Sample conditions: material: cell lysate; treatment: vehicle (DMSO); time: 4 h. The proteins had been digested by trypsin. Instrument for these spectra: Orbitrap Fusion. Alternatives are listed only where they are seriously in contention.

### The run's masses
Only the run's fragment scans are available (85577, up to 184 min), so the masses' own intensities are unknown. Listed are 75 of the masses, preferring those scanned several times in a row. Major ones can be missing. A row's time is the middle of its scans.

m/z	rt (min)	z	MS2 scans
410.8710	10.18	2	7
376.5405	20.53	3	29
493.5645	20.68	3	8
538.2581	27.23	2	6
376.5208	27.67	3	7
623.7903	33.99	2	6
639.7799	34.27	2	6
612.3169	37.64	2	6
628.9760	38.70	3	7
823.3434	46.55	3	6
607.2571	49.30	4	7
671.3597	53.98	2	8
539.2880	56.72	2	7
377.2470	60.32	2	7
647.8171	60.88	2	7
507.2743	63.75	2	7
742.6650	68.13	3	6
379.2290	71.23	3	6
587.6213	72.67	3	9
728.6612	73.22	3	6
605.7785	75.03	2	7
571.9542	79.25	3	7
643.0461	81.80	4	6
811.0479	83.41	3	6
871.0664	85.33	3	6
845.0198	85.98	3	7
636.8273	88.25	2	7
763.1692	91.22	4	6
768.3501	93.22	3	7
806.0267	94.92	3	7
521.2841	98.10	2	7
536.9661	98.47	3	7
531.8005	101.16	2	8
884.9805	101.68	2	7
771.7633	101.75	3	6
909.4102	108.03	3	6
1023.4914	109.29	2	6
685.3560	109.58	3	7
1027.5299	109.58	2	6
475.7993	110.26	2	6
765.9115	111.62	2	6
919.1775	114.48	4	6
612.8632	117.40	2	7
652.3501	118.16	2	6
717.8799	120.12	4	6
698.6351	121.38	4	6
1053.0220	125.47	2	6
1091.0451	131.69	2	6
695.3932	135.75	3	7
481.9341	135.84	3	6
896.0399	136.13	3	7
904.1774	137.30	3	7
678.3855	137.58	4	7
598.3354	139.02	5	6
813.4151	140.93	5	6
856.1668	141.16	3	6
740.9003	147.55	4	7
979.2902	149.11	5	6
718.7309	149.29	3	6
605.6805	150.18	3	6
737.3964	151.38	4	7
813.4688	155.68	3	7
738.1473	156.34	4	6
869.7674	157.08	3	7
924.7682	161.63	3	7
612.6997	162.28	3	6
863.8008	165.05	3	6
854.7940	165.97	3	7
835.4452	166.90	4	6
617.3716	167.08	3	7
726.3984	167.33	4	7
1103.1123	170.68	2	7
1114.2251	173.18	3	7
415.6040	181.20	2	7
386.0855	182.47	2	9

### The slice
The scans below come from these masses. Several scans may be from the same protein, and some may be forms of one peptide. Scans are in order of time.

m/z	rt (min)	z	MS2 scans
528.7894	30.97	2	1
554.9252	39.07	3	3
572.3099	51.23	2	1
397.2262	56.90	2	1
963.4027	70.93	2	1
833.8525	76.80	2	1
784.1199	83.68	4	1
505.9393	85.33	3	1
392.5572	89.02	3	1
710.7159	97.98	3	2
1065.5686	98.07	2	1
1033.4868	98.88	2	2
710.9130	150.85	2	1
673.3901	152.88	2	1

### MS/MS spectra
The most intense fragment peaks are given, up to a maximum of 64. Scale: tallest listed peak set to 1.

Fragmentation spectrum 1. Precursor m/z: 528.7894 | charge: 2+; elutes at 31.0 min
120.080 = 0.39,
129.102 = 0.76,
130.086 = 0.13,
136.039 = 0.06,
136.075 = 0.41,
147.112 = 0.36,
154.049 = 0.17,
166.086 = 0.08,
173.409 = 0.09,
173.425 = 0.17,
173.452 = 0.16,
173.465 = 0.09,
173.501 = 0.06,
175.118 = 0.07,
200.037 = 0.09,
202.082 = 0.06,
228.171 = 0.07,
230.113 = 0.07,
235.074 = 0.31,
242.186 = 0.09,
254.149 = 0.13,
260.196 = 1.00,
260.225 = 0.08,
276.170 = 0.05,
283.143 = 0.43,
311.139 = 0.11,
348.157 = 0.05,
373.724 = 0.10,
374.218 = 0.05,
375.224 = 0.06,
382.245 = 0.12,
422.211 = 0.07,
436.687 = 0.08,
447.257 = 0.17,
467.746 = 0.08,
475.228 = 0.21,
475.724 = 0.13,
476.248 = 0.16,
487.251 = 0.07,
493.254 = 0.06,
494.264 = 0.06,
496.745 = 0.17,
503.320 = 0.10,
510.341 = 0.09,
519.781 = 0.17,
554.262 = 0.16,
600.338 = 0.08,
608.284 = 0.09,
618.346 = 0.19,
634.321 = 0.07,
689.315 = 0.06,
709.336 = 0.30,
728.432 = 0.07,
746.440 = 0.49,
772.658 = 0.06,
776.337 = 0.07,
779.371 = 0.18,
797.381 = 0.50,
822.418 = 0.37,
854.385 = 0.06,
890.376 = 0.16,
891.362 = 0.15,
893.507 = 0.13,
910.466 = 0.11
Fragment ions:
mz,ion
147.112,y1
260.196,y2
375.224,y3
503.320,y4
618.346,y5
746.440,y6
373.724,y6^2+
893.507,y7
447.257,y7^2+
311.139,b2
554.262,b4
797.381,b6
910.466,b7
129.102,y1-18
130.086,y1-17
242.186,y2-18
600.338,y5-18
728.432,y6-18
422.211,b3-17
779.371,b6-18
283.143,a2
519.781,precursor-18^2+
276.170,int FK
487.251,int KDKD
120.080,imm F
136.075,imm Y
Sequence: YFKDKDIK
Confidence: near certain, 99%

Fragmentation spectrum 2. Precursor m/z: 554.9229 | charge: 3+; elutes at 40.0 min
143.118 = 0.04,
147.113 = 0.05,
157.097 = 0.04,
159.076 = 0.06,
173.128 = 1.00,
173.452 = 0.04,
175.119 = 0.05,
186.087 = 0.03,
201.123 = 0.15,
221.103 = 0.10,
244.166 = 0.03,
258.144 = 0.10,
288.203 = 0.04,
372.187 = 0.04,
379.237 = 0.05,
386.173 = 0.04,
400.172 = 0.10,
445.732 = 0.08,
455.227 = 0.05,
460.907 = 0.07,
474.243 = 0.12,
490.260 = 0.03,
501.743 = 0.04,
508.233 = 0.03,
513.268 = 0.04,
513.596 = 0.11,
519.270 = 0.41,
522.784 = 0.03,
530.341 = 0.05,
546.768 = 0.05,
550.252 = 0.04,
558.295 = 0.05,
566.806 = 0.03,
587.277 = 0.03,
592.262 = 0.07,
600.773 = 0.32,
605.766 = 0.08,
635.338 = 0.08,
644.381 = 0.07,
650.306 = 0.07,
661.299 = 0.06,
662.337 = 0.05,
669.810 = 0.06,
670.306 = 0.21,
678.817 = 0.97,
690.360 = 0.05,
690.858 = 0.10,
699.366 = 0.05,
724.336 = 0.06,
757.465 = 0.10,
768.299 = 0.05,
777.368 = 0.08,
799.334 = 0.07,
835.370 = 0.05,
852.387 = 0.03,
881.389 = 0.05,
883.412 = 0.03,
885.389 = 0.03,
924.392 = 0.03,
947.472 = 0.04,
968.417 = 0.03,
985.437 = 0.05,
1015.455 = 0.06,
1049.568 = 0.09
Fragment ions: -
Sequence: unknown

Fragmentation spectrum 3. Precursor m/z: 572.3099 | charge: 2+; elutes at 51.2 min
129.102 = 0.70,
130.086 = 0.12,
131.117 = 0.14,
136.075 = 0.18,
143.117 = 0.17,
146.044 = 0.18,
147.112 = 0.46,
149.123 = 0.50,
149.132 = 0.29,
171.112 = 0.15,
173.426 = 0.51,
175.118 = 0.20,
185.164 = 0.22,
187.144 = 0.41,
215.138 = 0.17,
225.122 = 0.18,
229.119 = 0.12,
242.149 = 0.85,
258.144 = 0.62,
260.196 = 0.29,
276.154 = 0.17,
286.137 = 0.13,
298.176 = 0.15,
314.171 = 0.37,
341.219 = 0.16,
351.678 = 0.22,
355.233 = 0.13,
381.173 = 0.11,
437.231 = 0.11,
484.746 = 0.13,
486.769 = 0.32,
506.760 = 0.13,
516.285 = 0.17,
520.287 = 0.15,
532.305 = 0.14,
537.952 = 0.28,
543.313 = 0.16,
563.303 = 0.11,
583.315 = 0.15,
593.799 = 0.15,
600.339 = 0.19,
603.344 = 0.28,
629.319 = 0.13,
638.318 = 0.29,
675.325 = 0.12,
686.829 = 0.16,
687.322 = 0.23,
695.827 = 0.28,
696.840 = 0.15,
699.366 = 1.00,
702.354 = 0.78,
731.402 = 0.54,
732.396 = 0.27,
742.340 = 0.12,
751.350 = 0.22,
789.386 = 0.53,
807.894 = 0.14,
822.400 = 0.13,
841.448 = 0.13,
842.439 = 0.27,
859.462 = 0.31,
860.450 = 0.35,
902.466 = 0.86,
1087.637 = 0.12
Fragment ions:
mz,ion
175.118,y1
702.354,y6
351.678,y6^2+
789.386,y7
902.466,y8
242.149,b2
355.233,b3
841.448,b8
506.760,y9-18^2+
225.122,b2-17
563.303,precursor-18^2+
298.176,int LSP
Sequence: LQLSPSQSQR
Confidence: likely, 80%

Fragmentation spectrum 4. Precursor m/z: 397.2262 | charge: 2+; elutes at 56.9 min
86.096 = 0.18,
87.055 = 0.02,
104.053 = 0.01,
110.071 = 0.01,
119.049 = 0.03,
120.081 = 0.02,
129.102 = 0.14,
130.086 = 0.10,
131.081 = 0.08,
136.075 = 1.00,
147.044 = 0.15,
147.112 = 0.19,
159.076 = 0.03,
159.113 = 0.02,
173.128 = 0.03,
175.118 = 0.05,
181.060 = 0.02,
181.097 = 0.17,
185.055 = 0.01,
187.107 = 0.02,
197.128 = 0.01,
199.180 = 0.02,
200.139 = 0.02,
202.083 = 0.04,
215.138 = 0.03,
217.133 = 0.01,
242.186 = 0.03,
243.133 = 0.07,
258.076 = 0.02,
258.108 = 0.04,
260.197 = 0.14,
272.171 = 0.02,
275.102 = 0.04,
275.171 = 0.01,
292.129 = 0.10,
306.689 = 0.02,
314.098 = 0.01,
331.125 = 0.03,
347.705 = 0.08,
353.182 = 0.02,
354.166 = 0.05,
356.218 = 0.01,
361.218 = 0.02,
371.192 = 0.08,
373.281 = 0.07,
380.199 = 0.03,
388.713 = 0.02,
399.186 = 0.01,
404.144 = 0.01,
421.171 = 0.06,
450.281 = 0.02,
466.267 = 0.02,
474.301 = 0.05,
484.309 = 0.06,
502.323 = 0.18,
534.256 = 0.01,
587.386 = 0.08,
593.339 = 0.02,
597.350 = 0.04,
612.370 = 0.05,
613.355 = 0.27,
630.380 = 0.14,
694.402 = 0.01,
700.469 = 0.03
Fragment ions:
mz,ion
147.112,y1
260.197,y2
373.281,y3
502.323,y4
630.380,y6
292.129,b3
421.171,b4
534.256,b5
129.102,y1-18
130.086,y1-17
242.186,y2-18
484.309,y4-18
612.370,y6-18
613.355,y6-17
306.689,y6-18^2+
388.713,precursor-17^2+
215.138,int EI-28
243.133,int EI
258.108,int AGE
356.218,int EIL
371.192,int AGEI
86.096,imm L/I
136.075,imm Y
Sequence: YAGEILK
Confidence: likely, 65%
Also possible: GAYELLK, long shot, 5%
The evidence is split between these peptides.

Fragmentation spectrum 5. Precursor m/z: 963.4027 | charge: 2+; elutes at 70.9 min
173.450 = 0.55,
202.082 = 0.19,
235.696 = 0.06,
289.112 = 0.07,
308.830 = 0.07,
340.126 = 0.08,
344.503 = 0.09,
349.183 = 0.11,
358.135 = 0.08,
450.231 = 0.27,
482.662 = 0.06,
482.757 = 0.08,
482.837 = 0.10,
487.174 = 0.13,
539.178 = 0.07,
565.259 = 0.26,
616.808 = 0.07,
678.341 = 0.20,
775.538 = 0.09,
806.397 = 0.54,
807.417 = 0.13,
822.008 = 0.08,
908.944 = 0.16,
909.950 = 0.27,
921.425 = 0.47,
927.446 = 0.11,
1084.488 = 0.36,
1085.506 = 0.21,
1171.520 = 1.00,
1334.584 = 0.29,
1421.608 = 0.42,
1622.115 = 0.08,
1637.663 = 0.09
Fragment ions:
mz,ion
349.183,y3
450.231,y4
565.259,y5
678.341,y6
806.397,y8
921.425,y9
1084.488,y10
1171.520,y11
1334.584,y12
1421.608,y13
202.082,b2
289.112,b3
358.135,b4-18
487.174,b5-18
Sequence: NSSSESYSYDGALDTSSR
Confidence: near certain, 99%

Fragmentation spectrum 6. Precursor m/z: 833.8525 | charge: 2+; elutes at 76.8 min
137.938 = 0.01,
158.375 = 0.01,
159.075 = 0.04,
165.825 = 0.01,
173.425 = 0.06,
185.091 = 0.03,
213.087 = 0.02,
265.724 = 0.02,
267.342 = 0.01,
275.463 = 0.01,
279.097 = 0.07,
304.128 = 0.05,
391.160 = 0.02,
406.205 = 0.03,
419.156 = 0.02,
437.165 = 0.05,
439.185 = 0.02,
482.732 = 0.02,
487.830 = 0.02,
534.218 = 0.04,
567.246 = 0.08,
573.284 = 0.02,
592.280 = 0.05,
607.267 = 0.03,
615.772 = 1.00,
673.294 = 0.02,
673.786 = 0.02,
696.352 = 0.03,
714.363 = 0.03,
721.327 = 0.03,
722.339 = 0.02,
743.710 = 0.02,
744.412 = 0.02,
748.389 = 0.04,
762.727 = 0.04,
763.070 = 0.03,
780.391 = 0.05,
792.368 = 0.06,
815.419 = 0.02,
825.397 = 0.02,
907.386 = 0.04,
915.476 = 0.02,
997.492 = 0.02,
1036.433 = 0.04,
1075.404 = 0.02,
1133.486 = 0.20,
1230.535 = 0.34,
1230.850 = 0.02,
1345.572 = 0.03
Fragment ions:
mz,ion
406.205,y4
592.280,y5
721.327,y6
792.368,y7
907.386,y8
1036.433,y9
1133.486,y10
567.246,y10^2+
1230.535,y11
615.772,y11^2+
1345.572,y12
673.294,y12^2+
159.075,b2
437.165,b4
534.218,b5
1075.404,b10
607.267,y11-17^2+
304.128,b3-18
419.156,b4-18
185.091,int DP-28
213.087,int DP
279.097,int YD
439.185,int DPPE
Sequence: GTYDPPEDAEWGSSR
Confidence: near certain, 99%

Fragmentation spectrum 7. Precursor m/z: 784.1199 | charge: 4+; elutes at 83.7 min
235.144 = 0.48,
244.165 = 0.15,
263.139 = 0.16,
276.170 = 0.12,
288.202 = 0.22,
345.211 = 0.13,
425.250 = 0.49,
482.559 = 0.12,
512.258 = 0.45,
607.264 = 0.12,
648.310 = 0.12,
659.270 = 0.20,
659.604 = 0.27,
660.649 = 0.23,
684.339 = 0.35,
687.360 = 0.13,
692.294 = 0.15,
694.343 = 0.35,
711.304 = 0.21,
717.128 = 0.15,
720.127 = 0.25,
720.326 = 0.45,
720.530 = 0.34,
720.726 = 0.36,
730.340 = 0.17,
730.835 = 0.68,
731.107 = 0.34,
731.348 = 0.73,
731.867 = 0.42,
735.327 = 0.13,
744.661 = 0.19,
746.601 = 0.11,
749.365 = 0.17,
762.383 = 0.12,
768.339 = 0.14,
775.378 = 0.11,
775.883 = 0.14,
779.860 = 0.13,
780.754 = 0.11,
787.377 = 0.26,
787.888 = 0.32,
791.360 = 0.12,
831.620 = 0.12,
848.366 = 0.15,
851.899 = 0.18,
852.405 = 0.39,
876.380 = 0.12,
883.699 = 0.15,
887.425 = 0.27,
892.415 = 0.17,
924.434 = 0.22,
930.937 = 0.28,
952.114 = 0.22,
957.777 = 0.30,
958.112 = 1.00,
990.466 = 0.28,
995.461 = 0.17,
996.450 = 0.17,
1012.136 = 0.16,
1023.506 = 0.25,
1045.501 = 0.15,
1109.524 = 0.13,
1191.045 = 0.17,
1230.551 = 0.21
Fragment ions:
mz,ion
244.165,y2
345.211,y3
687.360,y7
694.343,y13^2+
787.377,y14^2+
851.899,y15^2+
887.425,y16^2+
930.937,y17^2+
995.461,y18^2+
1109.524,y20^2+
1191.045,y21^2+
957.777,y26^3+
1012.136,y27^3+
263.139,b2
1045.501,b9
996.450,b27^3+
607.264,b6-18
235.144,a2
779.860,precursor-17^4+
958.112,y26^3+ isotope
Sequence: VYTSSSKYEVESAEWSNDREVGIGDTPK
Confidence: near certain, 99%

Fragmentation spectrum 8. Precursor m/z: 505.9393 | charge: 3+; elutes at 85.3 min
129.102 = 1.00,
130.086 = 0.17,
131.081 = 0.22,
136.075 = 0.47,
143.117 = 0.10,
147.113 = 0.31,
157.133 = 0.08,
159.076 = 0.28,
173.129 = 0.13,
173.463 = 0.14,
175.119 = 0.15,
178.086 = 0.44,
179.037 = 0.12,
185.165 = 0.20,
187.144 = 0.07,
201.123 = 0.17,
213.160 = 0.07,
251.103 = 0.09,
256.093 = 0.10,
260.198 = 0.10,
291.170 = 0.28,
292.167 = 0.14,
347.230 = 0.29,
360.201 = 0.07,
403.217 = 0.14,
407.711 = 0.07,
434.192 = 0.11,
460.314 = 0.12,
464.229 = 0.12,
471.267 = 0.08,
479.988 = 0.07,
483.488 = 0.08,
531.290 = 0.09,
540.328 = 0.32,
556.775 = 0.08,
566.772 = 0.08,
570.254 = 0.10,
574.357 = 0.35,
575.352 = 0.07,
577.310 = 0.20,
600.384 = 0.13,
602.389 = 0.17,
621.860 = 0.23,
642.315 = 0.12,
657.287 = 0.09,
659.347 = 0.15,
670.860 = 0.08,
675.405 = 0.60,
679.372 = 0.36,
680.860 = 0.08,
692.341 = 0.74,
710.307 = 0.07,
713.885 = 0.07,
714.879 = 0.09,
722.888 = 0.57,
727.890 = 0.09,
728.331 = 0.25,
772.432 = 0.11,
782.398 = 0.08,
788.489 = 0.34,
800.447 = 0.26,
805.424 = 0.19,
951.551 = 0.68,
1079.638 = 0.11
Fragment ions:
mz,ion
147.113,y1
260.198,y2
347.230,y3
460.314,y4
574.357,y5
675.405,y6
788.489,y7
951.551,y8
1079.638,y9
540.328,y9^2+
621.860,y10^2+
679.372,y11^2+
722.888,y12^2+
159.076,b2
728.331,b6
129.102,y1-18
130.086,y1-17
670.860,y11-17^2+
713.885,y12-18^2+
256.093,b3-18
131.081,a2
173.129,int IS-28
201.123,int IS
292.167,int YK
570.254,int DYKY
136.075,imm Y
Sequence: ASDYKYITNISLK
Confidence: near certain, 99%

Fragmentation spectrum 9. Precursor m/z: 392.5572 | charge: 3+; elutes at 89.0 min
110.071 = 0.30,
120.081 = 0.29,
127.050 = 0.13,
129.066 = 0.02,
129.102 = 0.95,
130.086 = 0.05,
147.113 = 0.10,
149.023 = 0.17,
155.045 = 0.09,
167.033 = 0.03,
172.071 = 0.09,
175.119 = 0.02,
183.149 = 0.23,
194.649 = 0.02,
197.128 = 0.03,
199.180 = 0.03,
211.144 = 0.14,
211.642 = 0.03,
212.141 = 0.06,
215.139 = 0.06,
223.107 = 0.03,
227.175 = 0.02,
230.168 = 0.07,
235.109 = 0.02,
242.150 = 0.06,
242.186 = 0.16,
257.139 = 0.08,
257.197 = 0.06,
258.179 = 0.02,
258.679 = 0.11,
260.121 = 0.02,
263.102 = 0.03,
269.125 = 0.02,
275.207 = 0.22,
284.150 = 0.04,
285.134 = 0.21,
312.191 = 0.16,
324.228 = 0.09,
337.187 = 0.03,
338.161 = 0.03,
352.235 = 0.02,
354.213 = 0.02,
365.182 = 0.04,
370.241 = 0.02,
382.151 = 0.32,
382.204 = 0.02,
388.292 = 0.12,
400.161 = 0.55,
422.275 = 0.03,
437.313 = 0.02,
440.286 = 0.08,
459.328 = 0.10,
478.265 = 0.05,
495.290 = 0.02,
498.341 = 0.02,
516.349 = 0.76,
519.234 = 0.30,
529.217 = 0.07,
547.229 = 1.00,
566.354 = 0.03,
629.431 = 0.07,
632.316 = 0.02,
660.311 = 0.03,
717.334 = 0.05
Fragment ions:
mz,ion
147.113,y1
275.207,y2
388.292,y3
194.649,y3^2+
459.328,y4
230.168,y4^2+
516.349,y5
258.679,y5^2+
629.431,y6
285.134,b2
400.161,b3
547.229,b4
660.311,b5
717.334,b6
129.102,y1-18
130.086,y1-17
257.197,y2-18
258.179,y2-17
382.151,b3-18
529.217,b4-18
257.139,a2
519.234,a4
632.316,a5
129.066,int GA
235.109,int FD-28
242.150,int LGA
242.186,int LK
263.102,int FD
370.241,int GALK
110.071,imm H
120.081,imm F
Sequence: HFDFLGALKK
Confidence: near certain, 99%

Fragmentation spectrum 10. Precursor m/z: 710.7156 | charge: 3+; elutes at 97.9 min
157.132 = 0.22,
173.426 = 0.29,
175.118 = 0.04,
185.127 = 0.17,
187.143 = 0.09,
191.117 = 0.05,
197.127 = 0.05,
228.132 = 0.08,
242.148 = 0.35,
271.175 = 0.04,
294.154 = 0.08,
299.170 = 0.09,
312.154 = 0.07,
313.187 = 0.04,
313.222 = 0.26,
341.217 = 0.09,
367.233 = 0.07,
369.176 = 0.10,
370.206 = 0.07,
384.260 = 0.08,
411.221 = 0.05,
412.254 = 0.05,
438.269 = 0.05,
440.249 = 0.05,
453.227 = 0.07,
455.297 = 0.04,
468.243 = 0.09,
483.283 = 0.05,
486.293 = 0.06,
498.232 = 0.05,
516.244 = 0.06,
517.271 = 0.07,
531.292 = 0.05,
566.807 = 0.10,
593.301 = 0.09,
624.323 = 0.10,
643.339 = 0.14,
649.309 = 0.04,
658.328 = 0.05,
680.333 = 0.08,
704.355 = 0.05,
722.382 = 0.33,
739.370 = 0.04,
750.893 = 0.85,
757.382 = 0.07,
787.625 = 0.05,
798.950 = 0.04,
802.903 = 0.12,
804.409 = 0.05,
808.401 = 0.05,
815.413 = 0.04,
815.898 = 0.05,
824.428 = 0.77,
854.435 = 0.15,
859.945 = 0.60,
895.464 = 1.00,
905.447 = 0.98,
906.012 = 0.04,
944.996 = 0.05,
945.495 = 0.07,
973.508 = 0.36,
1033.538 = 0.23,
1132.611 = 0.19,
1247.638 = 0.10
Fragment ions:
mz,ion
175.118,y1
593.301,y5
680.333,y6
808.401,y7
905.447,y8
453.227,y8^2+
1033.538,y9
517.271,y9^2+
1132.611,y10
566.807,y10^2+
1247.638,y11
624.323,y11^2+
722.382,y13^2+
750.893,y14^2+
824.428,y15^2+
859.945,y16^2+
895.464,y17^2+
944.996,y18^2+
973.508,y19^2+
185.127,b2
242.148,b3
341.217,b4
412.254,b5
815.413,y15-18^2+
157.132,a2
313.222,a4
384.260,a5
197.127,int PV
228.132,int GVA
299.170,int GVAA
312.154,int PVD
369.176,int GPVD
411.221,int PVDV
440.249,int DVKP
945.495,y18^2+ isotope
Sequence: ALGVAAFGPVDVKPQSPTYGR
Confidence: near certain, 99%

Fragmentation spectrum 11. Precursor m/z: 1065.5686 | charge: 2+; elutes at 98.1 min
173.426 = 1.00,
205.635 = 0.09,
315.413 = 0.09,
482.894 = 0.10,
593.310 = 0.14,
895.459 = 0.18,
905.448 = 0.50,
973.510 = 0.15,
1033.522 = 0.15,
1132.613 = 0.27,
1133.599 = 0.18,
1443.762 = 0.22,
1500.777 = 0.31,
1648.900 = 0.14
Same neutral mass as scan 10, in a different charge state and at about the same time. The peaks in common include scan 10's y5, y8, y10, y17^2+ and y19^2+.
Fragment ions:
mz,ion
593.310,y5
905.448,y8
1132.613,y10
1443.762,y13
1500.777,y14
895.459,y17^2+
973.510,y19^2+
Sequence: ALGVAAFGPVDVKPQSPTYGR
Confidence: very likely, 90%

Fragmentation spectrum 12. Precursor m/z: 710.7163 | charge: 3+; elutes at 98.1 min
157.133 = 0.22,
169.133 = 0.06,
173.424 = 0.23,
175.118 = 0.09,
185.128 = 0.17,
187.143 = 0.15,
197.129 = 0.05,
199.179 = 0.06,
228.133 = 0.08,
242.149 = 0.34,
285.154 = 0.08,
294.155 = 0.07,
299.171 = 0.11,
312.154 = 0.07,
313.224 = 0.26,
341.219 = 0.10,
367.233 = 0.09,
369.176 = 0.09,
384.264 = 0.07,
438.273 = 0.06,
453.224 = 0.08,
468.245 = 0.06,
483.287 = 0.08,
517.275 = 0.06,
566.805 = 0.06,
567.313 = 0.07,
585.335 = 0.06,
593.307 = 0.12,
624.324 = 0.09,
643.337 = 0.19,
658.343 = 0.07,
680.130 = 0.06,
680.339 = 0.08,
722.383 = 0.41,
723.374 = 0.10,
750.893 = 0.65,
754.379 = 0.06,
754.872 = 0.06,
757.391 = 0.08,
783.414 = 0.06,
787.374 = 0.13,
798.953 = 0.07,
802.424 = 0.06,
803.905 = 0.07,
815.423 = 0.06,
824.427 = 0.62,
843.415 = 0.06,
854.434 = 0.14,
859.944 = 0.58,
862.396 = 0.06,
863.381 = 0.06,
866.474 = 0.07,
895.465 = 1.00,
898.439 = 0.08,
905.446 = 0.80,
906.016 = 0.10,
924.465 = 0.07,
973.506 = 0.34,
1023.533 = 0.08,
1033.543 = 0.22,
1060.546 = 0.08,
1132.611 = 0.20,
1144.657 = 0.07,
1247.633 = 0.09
The same precursor as scan 10 and at about the same time. Shared peaks include that scan's y11, y11^2+, y13^2+, y14^2+, y15^2+, y16^2+, y17^2+ and y19^2+.
Fragment ions:
mz,ion
175.118,y1
593.307,y5
680.339,y6
905.446,y8
453.224,y8^2+
1033.543,y9
517.275,y9^2+
1132.611,y10
566.805,y10^2+
1247.633,y11
624.324,y11^2+
722.383,y13^2+
750.893,y14^2+
824.427,y15^2+
859.944,y16^2+
895.465,y17^2+
973.506,y19^2+
185.128,b2
242.149,b3
341.219,b4
483.287,b6
815.423,y15-18^2+
157.133,a2
313.224,a4
169.133,int PV-28
197.129,int PV
228.133,int GVA
299.171,int GVAA
312.154,int PVD
369.176,int GPVD
Sequence: ALGVAAFGPVDVKPQSPTYGR
Confidence: near certain, 99%

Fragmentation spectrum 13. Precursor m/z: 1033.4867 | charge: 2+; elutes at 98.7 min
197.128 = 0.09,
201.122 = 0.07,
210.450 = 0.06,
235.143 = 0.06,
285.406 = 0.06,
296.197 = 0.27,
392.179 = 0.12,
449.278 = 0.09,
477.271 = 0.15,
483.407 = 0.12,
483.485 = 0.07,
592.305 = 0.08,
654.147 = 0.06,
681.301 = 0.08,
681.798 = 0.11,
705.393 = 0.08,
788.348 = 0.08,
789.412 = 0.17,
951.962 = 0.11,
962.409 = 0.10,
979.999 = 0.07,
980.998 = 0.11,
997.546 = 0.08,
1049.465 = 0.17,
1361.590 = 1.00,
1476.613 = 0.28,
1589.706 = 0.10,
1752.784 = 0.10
Fragment ions:
mz,ion
788.348,y6
962.409,y8
1049.465,y9
1361.590,y12
681.301,y12^2+
1476.613,y13
1589.706,y14
1752.784,y15
477.271,b4
705.393,b6
197.128,b2-18
296.197,b3-18
449.278,a4
201.122,int TV
392.179,int YLD
681.798,y12^2+ isotope
Sequence: ITVYLDPNTSSSSAYEYR
Confidence: very likely, 90%

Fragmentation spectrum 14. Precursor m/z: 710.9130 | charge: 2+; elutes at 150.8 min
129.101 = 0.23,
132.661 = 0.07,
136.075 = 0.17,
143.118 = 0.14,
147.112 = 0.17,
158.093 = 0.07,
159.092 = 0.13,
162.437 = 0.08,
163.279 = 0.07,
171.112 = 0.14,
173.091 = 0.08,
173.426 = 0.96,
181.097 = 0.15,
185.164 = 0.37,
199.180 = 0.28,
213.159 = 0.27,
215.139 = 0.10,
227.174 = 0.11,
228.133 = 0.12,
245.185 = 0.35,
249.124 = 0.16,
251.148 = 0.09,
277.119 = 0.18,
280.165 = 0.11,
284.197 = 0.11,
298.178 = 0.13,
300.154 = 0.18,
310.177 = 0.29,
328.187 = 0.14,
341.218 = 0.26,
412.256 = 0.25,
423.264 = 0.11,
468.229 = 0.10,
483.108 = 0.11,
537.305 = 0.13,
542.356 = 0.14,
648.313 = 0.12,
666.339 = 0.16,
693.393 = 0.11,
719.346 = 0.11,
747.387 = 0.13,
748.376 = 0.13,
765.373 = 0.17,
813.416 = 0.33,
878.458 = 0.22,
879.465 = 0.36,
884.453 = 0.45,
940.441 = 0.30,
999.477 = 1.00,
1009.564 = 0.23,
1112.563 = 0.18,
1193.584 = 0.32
Fragment ions:
mz,ion
245.185,y2
542.356,y5
1009.564,y9
213.159,b2
341.218,b3
412.256,b4
693.393,b7
879.465,b8
227.174,y2-18
185.164,a2
280.165,int PTV-18
298.178,int PTV
159.092,imm W
Sequence: VIQAPPSWPTVIL
Confidence: near certain, 99%

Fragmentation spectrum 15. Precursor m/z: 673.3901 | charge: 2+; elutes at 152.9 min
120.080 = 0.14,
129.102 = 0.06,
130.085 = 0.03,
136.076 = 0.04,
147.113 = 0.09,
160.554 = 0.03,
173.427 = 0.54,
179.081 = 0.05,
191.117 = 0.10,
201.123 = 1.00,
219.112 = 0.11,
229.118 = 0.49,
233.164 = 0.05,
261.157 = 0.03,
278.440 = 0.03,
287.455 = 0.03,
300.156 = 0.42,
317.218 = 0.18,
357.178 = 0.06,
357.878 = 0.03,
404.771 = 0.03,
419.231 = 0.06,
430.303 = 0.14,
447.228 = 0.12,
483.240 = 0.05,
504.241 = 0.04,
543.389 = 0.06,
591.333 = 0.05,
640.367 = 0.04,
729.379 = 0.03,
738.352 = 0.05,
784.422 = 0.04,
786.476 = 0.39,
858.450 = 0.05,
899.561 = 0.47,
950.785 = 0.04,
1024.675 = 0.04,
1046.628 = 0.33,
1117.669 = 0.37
Fragment ions:
mz,ion
147.113,y1
317.218,y3
430.303,y4
543.389,y5
786.476,y7
899.561,y8
1046.628,y9
1117.669,y10
229.118,b2
300.156,b3
447.228,b4
129.102,y1-18
130.085,y1-17
201.123,a2
419.231,a4
191.117,int AF-28
219.112,int AF
357.178,int INE
120.080,imm F
Sequence: DIAFINEIIGLK
Confidence: near certain, 99%

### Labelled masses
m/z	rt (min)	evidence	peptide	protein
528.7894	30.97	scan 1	YFKDKDIK	fructokinase (C0D0L3)
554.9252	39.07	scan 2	unknown	-
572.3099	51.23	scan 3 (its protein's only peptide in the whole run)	LQLSPSQSQR (uncertain)	DUF5717 domain-containing protein (C0D184), if the peptide is right (rests on one peptide)
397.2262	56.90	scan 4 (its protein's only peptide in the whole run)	YAGEILK (uncertain)	Uncharacterized protein (C0CWF1), if the peptide is right (rests on one peptide)
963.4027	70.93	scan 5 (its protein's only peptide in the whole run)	NSSSESYSYDGALDTSSR	DUF541 domain-containing protein (A0A3E2VKE7) (rests on one peptide)
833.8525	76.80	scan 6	GTYDPPEDAEWGSSR	N-acetylmuramoyl-L-alanine amidase family protein (A0ABV1DAF8)
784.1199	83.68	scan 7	VYTSSSKYEVESAEWSNDREVGIGDTPK	N-acetylmuramoyl-L-alanine amidase family protein (A0ABV1DAF8)
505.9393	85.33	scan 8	ASDYKYITNISLK	N-acetylmuramoyl-L-alanine amidase family protein (A0ABV1DAF8)
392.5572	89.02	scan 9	HFDFLGALKK	fructokinase (C0D0L3)
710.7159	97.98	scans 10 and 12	ALGVAAFGPVDVKPQSPTYGR	fructokinase (C0D0L3)
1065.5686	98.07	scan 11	ALGVAAFGPVDVKPQSPTYGR	fructokinase (C0D0L3)
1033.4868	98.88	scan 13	ITVYLDPNTSSSSAYEYR	N-acetylmuramoyl-L-alanine amidase family protein (A0ABV1DAF8)
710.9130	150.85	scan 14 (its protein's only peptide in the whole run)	VIQAPPSWPTVIL	GTP cyclohydrolase 1 type 2 homolog (A0ABV1D772) (rests on one peptide)
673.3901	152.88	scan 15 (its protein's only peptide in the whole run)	DIAFINEIIGLK	iadA (rests on one peptide)

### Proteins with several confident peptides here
- Scans 1, 9, 10, 11 and 12: 3 peptides of fructokinase (CLOSTASPAR_02799, C0D0L3, [Clostridium] asparagiforme). These scans cover residues 45-73 and 84-93 of its 289 residues.
- Scans 6, 7, 8 and 13: 4 peptides of N-acetylmuramoyl-L-alanine amidase family protein (WMQ36_17495, A0ABV1DAF8, Enterocloster hominis). These scans cover residues 28-40, 68-113 and 151-165 of its 414 residues.